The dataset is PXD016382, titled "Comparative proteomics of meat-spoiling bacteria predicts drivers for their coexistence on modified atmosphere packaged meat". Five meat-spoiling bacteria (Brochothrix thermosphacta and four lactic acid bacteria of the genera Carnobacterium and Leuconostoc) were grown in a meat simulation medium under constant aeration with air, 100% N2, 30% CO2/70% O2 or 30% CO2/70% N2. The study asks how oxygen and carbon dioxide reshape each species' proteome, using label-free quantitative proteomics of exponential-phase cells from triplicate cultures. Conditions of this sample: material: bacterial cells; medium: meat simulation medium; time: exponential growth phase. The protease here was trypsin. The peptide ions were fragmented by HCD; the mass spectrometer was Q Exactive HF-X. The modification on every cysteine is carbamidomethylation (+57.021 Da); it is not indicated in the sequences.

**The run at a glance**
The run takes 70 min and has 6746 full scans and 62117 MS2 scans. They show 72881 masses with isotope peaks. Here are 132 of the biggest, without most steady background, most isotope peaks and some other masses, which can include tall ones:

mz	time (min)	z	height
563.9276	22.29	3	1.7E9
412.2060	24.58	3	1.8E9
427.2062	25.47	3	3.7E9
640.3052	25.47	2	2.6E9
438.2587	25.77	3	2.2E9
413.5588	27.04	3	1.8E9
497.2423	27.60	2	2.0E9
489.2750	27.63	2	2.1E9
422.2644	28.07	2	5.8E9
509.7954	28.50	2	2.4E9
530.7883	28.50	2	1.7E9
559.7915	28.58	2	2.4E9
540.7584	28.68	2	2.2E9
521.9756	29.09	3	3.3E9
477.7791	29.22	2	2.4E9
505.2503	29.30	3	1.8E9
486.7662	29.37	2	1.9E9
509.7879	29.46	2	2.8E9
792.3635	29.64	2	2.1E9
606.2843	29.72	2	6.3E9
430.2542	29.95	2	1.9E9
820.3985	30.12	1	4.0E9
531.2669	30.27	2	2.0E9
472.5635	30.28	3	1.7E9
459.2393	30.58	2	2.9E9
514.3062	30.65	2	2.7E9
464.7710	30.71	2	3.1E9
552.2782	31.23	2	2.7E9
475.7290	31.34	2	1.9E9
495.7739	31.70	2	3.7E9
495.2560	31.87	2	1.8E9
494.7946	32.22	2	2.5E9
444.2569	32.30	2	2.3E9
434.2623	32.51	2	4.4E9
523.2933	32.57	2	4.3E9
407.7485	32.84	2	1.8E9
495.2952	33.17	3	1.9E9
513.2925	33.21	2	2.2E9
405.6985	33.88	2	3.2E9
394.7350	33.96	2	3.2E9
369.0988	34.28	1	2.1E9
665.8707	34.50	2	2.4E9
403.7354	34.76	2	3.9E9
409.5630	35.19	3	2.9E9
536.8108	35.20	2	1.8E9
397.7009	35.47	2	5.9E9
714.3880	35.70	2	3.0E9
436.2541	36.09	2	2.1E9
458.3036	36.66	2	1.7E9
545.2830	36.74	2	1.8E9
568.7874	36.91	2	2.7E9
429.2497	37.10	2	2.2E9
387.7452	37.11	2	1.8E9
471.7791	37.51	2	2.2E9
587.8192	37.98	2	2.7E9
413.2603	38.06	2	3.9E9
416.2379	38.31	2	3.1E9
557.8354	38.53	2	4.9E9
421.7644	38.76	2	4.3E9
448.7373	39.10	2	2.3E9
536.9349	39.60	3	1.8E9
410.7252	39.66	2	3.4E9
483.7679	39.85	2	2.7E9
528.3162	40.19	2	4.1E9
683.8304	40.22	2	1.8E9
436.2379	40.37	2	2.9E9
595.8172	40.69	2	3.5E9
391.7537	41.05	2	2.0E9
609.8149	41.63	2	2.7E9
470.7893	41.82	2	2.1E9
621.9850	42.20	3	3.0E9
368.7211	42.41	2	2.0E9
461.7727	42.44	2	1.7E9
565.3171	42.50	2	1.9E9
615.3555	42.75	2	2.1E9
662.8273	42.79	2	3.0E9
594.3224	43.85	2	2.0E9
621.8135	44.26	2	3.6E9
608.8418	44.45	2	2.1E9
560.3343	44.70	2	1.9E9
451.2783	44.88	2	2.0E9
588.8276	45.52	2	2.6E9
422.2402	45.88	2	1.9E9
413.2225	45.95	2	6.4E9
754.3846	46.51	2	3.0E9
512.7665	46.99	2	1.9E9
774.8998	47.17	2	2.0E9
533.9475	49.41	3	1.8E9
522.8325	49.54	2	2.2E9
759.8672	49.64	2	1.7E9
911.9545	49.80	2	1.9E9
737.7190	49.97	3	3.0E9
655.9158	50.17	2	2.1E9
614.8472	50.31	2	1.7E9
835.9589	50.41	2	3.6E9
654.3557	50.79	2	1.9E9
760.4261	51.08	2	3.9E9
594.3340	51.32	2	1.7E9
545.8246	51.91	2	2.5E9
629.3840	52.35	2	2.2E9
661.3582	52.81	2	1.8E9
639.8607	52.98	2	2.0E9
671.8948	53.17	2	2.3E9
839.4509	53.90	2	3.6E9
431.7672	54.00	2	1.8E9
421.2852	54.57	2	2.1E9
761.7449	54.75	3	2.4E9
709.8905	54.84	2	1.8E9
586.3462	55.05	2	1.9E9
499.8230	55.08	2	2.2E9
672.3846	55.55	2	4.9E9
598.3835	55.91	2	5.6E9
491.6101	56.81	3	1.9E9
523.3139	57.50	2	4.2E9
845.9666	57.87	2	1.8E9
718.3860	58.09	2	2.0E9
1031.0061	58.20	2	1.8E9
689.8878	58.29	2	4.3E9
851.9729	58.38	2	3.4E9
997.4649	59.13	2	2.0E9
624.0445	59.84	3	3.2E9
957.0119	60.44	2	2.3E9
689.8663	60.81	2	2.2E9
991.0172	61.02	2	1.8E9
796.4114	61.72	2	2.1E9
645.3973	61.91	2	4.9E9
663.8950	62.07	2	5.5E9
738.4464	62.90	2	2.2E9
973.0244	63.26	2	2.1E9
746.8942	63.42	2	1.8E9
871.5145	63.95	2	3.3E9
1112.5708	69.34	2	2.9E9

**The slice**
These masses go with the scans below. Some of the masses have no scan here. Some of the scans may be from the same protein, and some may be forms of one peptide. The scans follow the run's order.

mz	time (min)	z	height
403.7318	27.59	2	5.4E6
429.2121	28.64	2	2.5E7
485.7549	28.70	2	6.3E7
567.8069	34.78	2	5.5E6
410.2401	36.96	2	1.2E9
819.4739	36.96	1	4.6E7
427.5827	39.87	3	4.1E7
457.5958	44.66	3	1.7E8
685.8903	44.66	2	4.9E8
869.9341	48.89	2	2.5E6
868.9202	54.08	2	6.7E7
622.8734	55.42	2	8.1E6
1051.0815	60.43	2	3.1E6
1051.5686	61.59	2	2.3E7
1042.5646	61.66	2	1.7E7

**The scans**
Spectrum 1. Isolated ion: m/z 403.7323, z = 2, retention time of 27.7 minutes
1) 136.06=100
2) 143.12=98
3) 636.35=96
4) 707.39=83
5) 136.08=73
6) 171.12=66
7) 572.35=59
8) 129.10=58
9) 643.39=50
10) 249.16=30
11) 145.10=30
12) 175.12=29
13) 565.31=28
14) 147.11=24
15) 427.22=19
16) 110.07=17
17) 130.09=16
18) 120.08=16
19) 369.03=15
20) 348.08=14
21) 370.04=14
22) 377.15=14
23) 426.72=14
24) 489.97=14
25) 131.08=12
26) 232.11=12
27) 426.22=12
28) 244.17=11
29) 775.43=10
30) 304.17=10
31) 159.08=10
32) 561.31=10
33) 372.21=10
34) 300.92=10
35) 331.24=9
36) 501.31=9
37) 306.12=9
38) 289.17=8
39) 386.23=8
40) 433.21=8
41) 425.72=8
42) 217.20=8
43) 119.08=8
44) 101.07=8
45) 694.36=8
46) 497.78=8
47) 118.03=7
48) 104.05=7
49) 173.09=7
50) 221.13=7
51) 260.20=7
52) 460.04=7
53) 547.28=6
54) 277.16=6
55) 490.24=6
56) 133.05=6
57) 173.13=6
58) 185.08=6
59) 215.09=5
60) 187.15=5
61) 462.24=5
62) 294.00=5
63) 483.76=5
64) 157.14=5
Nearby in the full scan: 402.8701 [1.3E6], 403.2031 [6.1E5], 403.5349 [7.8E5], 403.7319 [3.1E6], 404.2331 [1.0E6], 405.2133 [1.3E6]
Peptide: VAASM[+15.9949]ALK, probability 99%
Protein: Elongation factor G (fusA, A0A2R7ZU98)
What each peak is:
a2 143.12
y6 636.35
y7 707.39
b2 171.12
y6-64 572.35
y1-18 129.10
y7-64 643.39
y5 565.31
y1 147.11
y1-17 130.09
int. AASM[+15.9949] 377.15
y3 331.24
y5-64 501.31
int. ASM[+15.9949] 306.12
imm M 104.05
y2 260.20

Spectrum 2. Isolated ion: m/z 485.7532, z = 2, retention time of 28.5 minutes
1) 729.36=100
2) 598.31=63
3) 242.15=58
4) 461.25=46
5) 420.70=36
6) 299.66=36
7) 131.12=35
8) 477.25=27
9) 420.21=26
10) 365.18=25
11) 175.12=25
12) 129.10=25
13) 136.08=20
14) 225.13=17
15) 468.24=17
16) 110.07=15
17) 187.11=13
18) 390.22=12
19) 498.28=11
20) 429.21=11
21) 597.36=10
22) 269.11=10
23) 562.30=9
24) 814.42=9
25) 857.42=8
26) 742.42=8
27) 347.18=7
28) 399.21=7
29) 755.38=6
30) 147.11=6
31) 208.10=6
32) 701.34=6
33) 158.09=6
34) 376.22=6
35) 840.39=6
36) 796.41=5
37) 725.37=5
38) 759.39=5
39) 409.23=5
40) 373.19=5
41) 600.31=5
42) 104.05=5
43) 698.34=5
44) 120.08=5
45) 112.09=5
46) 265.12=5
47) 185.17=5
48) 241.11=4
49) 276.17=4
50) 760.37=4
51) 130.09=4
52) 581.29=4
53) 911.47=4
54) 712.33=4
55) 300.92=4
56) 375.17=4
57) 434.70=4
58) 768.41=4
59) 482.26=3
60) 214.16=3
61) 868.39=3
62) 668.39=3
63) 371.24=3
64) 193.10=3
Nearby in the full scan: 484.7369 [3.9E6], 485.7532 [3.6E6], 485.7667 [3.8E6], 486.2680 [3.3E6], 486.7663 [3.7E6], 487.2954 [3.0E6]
Peptide: LQMHANTR, probability 99%
Protein: Elongation factor G (fusA, A0A2R7ZU98)
What each peak is:
y6 729.36
y5 598.31
b2 242.15
y4 461.25
y7-17(2+) 420.70
y5(2+) 299.66
y7-18(2+) 420.21
y6(2+) 365.18
y1 175.12
b2-17 225.13
imm H 110.07
y3 390.22
y7(2+) 429.21
int. MH 269.11
y7 857.42
y1-17 158.09
y7-17 840.39
b3 373.19
imm M 104.05
imm R-17 112.09
int. MH-28 241.11
y2 276.17
b5 581.29
y6-17 712.33
a2 214.16

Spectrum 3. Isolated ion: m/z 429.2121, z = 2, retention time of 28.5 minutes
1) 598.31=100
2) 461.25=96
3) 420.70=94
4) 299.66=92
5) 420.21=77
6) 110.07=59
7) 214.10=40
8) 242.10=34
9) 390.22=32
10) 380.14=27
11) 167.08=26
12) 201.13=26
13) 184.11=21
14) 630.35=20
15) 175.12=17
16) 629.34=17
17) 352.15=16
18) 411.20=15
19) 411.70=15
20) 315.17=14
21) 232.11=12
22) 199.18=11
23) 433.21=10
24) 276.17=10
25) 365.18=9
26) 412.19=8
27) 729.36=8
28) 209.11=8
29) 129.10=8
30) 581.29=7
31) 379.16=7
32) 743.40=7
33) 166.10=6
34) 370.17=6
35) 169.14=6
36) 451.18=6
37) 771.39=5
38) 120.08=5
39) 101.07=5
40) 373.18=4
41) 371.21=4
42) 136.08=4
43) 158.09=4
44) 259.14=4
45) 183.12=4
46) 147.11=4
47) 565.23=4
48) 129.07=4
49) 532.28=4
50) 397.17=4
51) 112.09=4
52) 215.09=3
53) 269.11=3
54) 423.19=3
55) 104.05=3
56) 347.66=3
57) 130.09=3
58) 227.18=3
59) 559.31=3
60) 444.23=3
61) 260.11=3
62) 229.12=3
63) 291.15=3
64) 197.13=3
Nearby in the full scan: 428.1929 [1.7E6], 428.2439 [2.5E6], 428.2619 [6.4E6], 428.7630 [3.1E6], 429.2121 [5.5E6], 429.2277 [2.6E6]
Relative to scan 2, this peptide measures about 113.08 Da lighter. The peaks in common include scan 2's y1, y2, y3, y4, y5, y5(2+), y6 and y6(2+). Moved by the same mass: that scan's b3 to 260.11 (b2 here).
Peptide: QMHANTR, probability 99%
Protein: Elongation factor G (fusA, A0A2R7ZU98)
What each peak is:
y5 598.31
y4 461.25
precursor-17(2+) 420.70
y5(2+) 299.66
precursor-18(2+) 420.21
imm H 110.07
b2-18 242.10
y3 390.22
b3-17 380.14
y1 175.12
a2 232.11
y2 276.17
y6(2+) 365.18
y6 729.36
int. HA 209.11
y5-17 581.29
b3-18 379.16
b4-17 451.18
a1 101.07
y3-17 373.18
y1-17 158.09
y2-17 259.14
b5-17 565.23
b3 397.17
imm R-17 112.09
int. MH 269.11
imm M 104.05
y4-17 444.23
b2 260.11
y5-17(2+) 291.15

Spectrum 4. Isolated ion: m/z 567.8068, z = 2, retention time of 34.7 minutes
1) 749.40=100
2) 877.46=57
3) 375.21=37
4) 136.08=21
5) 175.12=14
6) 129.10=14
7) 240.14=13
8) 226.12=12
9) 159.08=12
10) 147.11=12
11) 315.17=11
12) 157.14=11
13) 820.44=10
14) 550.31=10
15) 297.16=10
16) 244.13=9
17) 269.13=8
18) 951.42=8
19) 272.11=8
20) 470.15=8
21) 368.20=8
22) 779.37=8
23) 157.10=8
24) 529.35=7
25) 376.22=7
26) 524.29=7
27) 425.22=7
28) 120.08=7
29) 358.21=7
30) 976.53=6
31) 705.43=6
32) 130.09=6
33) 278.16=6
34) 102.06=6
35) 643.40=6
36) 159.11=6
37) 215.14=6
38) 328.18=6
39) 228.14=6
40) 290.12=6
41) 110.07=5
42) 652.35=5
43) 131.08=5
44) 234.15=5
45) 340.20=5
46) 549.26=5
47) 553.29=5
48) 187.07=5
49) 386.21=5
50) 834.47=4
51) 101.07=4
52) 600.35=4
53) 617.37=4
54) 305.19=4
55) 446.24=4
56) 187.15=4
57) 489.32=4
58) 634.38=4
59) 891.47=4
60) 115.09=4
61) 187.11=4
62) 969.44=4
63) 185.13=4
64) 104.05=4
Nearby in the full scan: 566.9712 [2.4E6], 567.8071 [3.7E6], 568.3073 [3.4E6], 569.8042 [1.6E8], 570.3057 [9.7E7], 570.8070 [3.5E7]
Peptide: ASVGAPQVSYR, probability 99%
Protein: Elongation factor G (fusA, A0A2R7ZU98)
What each peak is:
y6 749.40
y8 877.46
y6(2+) 375.21
imm Y 136.08
y1 175.12
int. VG-28 129.10
b3-18 240.14
int. PQ 226.12
b2 159.08
b4 315.17
y7 820.44
b4-18 297.16
int. SVG 244.13
b5-18 368.20
int. VG 157.10
y4 524.29
y3 425.22
a5 358.21
y9 976.53
int. SV-28 159.11
int. QV 228.14
y5 652.35
a2 131.08
b5 386.21
imm Q 101.07
int. SV 187.11

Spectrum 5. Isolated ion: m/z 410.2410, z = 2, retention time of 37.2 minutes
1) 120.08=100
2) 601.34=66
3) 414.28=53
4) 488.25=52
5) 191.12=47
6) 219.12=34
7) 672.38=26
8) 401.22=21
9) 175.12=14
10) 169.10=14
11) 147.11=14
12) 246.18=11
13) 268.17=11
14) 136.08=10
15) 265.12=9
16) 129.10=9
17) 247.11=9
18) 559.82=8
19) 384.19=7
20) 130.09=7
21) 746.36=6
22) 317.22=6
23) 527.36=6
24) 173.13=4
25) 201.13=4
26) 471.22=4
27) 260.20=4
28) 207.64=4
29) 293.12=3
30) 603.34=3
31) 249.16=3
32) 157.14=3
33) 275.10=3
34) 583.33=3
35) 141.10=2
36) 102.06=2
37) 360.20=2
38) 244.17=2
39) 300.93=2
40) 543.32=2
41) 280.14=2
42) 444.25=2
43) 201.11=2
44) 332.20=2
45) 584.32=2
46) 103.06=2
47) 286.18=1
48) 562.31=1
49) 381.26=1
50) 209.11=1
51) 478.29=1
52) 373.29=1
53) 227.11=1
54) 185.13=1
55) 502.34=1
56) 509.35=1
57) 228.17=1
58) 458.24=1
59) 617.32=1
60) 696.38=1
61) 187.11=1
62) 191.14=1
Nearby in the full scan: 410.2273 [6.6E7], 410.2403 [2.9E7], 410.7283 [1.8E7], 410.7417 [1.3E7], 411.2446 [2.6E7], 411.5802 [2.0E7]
Peptide: EYIPAVK, probability 99%
Protein: Elongation factor G (fusA, A0A2R7ZU98)
What each peak is:
y4 414.28
y1 147.11
y2 246.18
int. PAV 268.17
imm Y 136.08
a2 265.12
y1-18 129.10
y1-17 130.09
y3 317.22
y5 527.36
y4(2+) 207.64
b2 293.12
b2-18 275.10
a1 102.06
int. IPAV 381.26
y2-18 228.17
Further peaks fit a co-eluting peptide: FAISPER, 2+, precursor 410.23. Ions: y1 175.12, b2 219.12, b3 332.20, y3 401.22, y4 488.25, y5 601.34, y6 672.38

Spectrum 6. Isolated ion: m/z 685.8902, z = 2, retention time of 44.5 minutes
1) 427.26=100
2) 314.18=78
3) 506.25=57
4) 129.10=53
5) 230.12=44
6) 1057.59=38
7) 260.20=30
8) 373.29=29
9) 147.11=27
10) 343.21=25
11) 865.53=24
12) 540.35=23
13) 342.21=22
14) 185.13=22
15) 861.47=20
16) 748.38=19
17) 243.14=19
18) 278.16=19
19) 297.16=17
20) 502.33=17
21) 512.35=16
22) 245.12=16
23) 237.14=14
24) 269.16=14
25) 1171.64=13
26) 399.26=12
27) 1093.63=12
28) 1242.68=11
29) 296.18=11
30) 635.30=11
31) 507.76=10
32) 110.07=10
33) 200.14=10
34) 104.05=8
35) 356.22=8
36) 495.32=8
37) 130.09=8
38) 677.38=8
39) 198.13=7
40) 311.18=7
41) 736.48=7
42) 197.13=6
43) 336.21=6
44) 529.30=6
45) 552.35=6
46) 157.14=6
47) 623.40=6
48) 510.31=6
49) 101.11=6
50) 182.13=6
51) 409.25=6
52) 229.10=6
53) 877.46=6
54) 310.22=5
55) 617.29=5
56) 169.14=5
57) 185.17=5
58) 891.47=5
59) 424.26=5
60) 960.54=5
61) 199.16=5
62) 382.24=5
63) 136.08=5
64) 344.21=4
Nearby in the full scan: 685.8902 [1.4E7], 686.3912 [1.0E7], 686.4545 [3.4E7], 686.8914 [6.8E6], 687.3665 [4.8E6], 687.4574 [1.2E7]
Peptide: KANPVILEPMMK, probability 99%
Protein: Elongation factor G (fusA, A0A2R7ZU98)
What each peak is:
y4 506.25
y1-18 129.10
y9 1057.59
y1 147.11
b8 865.53
y7 861.47
y6 748.38
int. LE 243.14
y2 278.16
b3-17 297.16
y10 1171.64
b10 1093.63
y11 1242.68
b3-18 296.18
y5 635.30
b2 200.14
imm M 104.05
int. ILE 356.22
y1-17 130.09
precursor-17(2+) 677.38
int. NPV 311.18
b7 736.48
int. PV 197.13
y9(2+) 529.30
int. PVILE 552.35
b6 623.40
b5 510.31
a1 101.11
b2-18 182.13
int. PM 229.10
int. PVI 310.22
y5-18 617.29
int. PV-28 169.14
b8-18(2+) 424.26
y8 960.54

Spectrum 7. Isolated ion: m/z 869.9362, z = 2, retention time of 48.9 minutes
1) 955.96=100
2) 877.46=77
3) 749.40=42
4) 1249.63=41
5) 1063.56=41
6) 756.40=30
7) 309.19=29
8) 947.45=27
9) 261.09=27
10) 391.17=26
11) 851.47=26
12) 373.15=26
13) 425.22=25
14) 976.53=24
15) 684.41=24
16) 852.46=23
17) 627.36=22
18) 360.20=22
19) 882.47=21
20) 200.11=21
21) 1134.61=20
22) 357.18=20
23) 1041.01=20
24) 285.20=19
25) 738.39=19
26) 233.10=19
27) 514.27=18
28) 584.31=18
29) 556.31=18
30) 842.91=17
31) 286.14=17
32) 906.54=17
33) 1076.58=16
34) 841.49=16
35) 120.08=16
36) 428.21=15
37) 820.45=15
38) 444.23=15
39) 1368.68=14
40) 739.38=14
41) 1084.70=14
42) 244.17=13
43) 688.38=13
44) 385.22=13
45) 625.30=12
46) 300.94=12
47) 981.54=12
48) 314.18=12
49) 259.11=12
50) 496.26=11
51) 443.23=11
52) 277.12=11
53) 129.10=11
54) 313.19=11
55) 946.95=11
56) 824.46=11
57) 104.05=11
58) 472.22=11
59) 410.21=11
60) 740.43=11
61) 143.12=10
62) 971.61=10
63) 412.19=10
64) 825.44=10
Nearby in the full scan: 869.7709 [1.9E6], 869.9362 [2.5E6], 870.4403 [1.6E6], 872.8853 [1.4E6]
Compared with scan 4, the neutral mass is about 604.26 Da heavier. Recurring here: that scan's y3, y6, y8 and y9.
Peptide: EFNVDASVGAPQVSYR, probability 99%
Protein: Elongation factor G (fusA, A0A2R7ZU98)
What each peak is:
y8 877.46
y6 749.40
y12 1249.63
y10 1063.56
b3 391.17
b3-18 373.15
y3 425.22
y9 976.53
y11 1134.61
int. VDA 286.14
imm F 120.08
b2-18 259.11
b2 277.12
b4-18 472.22

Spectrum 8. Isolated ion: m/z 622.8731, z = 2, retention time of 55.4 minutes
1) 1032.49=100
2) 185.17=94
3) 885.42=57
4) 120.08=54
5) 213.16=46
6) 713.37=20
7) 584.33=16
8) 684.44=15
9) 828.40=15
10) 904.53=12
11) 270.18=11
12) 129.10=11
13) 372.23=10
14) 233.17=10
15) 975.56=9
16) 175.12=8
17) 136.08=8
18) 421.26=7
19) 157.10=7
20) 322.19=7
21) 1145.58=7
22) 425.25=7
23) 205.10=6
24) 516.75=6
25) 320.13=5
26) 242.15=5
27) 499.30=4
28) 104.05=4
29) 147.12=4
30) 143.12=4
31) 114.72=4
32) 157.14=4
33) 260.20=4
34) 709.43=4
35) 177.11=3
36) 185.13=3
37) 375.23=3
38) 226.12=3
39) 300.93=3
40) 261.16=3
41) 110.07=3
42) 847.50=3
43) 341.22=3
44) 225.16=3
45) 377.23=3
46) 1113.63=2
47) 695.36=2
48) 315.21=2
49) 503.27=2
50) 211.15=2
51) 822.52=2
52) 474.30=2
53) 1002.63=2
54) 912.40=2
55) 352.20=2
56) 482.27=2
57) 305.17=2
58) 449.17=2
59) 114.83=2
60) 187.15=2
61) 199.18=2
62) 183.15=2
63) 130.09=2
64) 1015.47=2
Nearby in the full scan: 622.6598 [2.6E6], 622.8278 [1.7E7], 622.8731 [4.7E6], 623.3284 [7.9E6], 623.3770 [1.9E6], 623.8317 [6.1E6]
Peptide: GVLAGYPLVDIK, probability 90%
Protein: Elongation factor G (fusA, A0A2R7ZU98)
What each peak is:
y6 684.44
y8 904.53
b3 270.18
a2 129.10
y9 975.56
imm Y 136.08
b2 157.10
y1 147.12
y2 260.20
y3 375.23
y7 847.50
b4 341.22
y4 474.30
y1-17 130.09

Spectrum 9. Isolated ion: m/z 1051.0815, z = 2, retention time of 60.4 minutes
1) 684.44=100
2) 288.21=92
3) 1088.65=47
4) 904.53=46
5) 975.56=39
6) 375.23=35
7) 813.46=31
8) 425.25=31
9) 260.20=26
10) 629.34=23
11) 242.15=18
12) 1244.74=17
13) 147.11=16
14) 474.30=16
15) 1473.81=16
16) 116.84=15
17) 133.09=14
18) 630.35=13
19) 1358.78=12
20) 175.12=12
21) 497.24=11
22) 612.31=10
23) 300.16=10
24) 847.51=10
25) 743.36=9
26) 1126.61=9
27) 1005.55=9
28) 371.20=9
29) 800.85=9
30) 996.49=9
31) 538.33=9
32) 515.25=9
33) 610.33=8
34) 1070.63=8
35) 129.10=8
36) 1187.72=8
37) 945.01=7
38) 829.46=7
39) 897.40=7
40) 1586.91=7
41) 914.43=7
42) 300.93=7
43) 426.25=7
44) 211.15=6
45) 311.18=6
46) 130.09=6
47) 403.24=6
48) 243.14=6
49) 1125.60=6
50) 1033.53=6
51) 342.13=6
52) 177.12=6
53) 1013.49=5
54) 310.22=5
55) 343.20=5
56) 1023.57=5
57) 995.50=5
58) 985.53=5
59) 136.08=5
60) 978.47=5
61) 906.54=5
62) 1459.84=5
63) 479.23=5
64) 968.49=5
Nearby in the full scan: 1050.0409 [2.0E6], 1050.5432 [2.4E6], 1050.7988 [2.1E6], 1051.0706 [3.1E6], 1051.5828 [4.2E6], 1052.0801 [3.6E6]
Against scan 8, the neutral mass is about 856.42 Da heavier. The peaks in common include that scan's y1, y2, y3, y4, y6, y7, y8 and y9.
Peptide: AGLEGSLDNGVLAGYPLVDIK, probability 99%
Protein: Elongation factor G (fusA, A0A2R7ZU98)
What each peak is:
y6 684.44
y10 1088.65
y8 904.53
y9 975.56
y3 375.23
int. PLVD 425.25
y2 260.20
b3 242.15
y12 1244.74
y1 147.11
y4 474.30
y14 1473.81
y13 1358.78
b6-18 497.24
int. GLE 300.16
y7 847.51
b8 743.36
b4 371.20
b11-17 996.49
int. PLVDI 538.33
b6 515.25
b7-18 610.33
y10-18 1070.63
y1-18 129.10
y11 1187.72
b10-17 897.40
y15 1586.91
b10 914.43
int. PL 211.15
y1-17 130.09
int. LE 243.14
int. PLV 310.22
a4 343.20
b11-18 995.50
imm Y 136.08

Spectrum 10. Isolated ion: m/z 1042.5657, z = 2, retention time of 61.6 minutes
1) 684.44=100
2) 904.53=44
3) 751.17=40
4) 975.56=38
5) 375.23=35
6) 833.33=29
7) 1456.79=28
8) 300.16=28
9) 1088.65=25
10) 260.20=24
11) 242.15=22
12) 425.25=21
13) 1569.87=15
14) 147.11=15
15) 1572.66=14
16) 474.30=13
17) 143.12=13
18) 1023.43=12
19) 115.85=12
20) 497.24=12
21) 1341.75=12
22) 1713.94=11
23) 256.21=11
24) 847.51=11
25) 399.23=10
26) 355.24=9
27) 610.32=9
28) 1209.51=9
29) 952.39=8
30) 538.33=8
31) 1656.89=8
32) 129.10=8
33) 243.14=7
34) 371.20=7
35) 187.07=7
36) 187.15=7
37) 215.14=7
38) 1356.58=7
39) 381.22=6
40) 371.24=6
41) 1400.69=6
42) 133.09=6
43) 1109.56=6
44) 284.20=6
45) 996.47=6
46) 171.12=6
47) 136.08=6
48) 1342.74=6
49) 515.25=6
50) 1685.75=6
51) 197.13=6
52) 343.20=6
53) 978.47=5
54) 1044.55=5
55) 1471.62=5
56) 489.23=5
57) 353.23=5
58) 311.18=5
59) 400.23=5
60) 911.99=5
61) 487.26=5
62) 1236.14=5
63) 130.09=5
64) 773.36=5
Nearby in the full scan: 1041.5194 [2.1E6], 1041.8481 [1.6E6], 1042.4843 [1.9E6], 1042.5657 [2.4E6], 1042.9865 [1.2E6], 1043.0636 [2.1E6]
Against scan 9, this peptide measures about 17.03 Da lighter. The peaks in common include that scan's y2, y3, y4, y6, y7, y8, y9 and y10. Shifted by that mass: that scan's y13 to 1341.75, y14 to 1456.79, y15 to 1569.87.
Peptide: AGLEGSLDN[-17.0265]GVLAGYPLVDIK, probability 70%
Protein: Elongation factor G (fusA, A0A2R7ZU98), if the peptide is right
What each peak is:
y6 684.44
y8 904.53
y9 975.56
y3 375.23
y14 1456.79
int. GLE 300.16
y10 1088.65
y2 260.20
b3 242.15
int. PLVD 425.25
y15 1569.87
y1 147.11
y4 474.30
int. GL-28 143.12
b6-18 497.24
y13 1341.75
y17 1713.94
y7 847.51
b7-18 610.32
int. PLVDI 538.33
y1-18 129.10
int. LE 243.14
b4 371.20
int. EG 187.07
int. LE-28 215.14
b15 1400.69
b12 1109.56
int. VLA 284.20
b11 996.47
int. GL 171.12
imm Y 136.08
b6 515.25
a4 343.20
b11-18 978.47
a6 487.26
y1-17 130.09

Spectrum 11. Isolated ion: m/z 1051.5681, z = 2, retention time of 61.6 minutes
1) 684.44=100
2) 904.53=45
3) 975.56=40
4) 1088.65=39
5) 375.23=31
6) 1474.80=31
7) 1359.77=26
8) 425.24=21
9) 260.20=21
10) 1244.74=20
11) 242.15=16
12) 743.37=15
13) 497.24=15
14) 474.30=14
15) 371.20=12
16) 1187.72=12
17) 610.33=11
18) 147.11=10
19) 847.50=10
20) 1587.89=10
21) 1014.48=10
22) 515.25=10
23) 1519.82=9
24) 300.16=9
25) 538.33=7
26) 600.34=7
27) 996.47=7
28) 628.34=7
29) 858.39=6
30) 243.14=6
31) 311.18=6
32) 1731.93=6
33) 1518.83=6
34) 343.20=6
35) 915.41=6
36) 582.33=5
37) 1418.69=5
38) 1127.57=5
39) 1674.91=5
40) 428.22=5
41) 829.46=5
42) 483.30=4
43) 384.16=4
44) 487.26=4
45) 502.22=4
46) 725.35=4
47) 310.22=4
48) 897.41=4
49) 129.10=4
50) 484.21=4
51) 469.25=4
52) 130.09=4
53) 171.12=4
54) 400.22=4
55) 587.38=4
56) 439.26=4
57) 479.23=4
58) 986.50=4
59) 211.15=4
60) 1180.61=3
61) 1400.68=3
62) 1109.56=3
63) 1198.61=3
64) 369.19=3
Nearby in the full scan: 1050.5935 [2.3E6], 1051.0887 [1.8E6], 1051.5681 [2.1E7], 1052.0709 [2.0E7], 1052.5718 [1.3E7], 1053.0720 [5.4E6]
Compared with scan 9, the neutral mass is about 0.97 Da heavier. Recurring here: that scan's y4, y6, y7, y8, y9, y10, y11 and y12. Shifted by that mass: that scan's b10 to 915.41, y13 to 1359.77, y14 to 1474.80, y15 to 1587.89.
Peptide: AGLEGSLDN[+0.9840]GVLAGYPLVDIK, probability 99%
Protein: Elongation factor G (fusA, A0A2R7ZU98)
What each peak is:
y6 684.44
y8 904.53
y9 975.56
y10 1088.65
y3 375.23
y14 1474.80
y13 1359.77
int. PLVD 425.24
y2 260.20
y12 1244.74
b3 242.15
b8 743.37
b6-18 497.24
y4 474.30
b4 371.20
y11 1187.72
b7-18 610.33
y1 147.11
y7 847.50
y15 1587.89
b11 1014.48
b6 515.25
int. GLE 300.16
int. PLVDI 538.33
a7 600.34
b11-18 996.47
b7 628.34
b9 858.39
int. LE 243.14
y17 1731.93
a4 343.20
b10 915.41
b15 1418.69
b12 1127.57
y16 1674.91
b5 428.22
a6 487.26
b8-18 725.35
int. PLV 310.22
b10-18 897.41
y1-18 129.10
y1-17 130.09
int. GL 171.12
a5 400.22
y5 587.38
int. PL 211.15
b13-18 1180.61
b15-18 1400.68
b12-18 1109.56
b13 1198.61

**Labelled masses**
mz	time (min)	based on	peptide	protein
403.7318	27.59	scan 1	VAASM[+15.9949]ALK	fusA
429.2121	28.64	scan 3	QMHANTR	fusA
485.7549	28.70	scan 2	LQMHANTR	fusA
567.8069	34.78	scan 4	ASVGAPQVSYR	fusA
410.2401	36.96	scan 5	EYIPAVK	fusA
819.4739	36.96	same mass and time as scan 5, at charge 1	EYIPAVK	fusA
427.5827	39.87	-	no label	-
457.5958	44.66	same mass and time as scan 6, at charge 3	KANPVILEPMMK	fusA
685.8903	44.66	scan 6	KANPVILEPMMK	fusA
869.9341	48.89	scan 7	EFNVDASVGAPQVSYR	fusA
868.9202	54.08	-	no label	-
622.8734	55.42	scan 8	GVLAGYPLVDIK	fusA
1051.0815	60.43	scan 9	AGLEGSLDNGVLAGYPLVDIK	fusA
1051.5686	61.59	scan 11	AGLEGSLDN[+0.9840]GVLAGYPLVDIK	fusA
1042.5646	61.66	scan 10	AGLEGSLDN[-17.0265]GVLAGYPLVDIK (uncertain)	fusA, if the peptide is right

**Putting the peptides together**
- Scans 1, 2, 3, 4, 5, 6, 7, 8, 9 and 11: 9 peptides of Elongation factor G (fusA, A0A2R7ZU98). These scans cover residues 356-363, 468-483, 536-563, 583-590 and 595-606 of its 693 residues. Scan 10 may belong here too.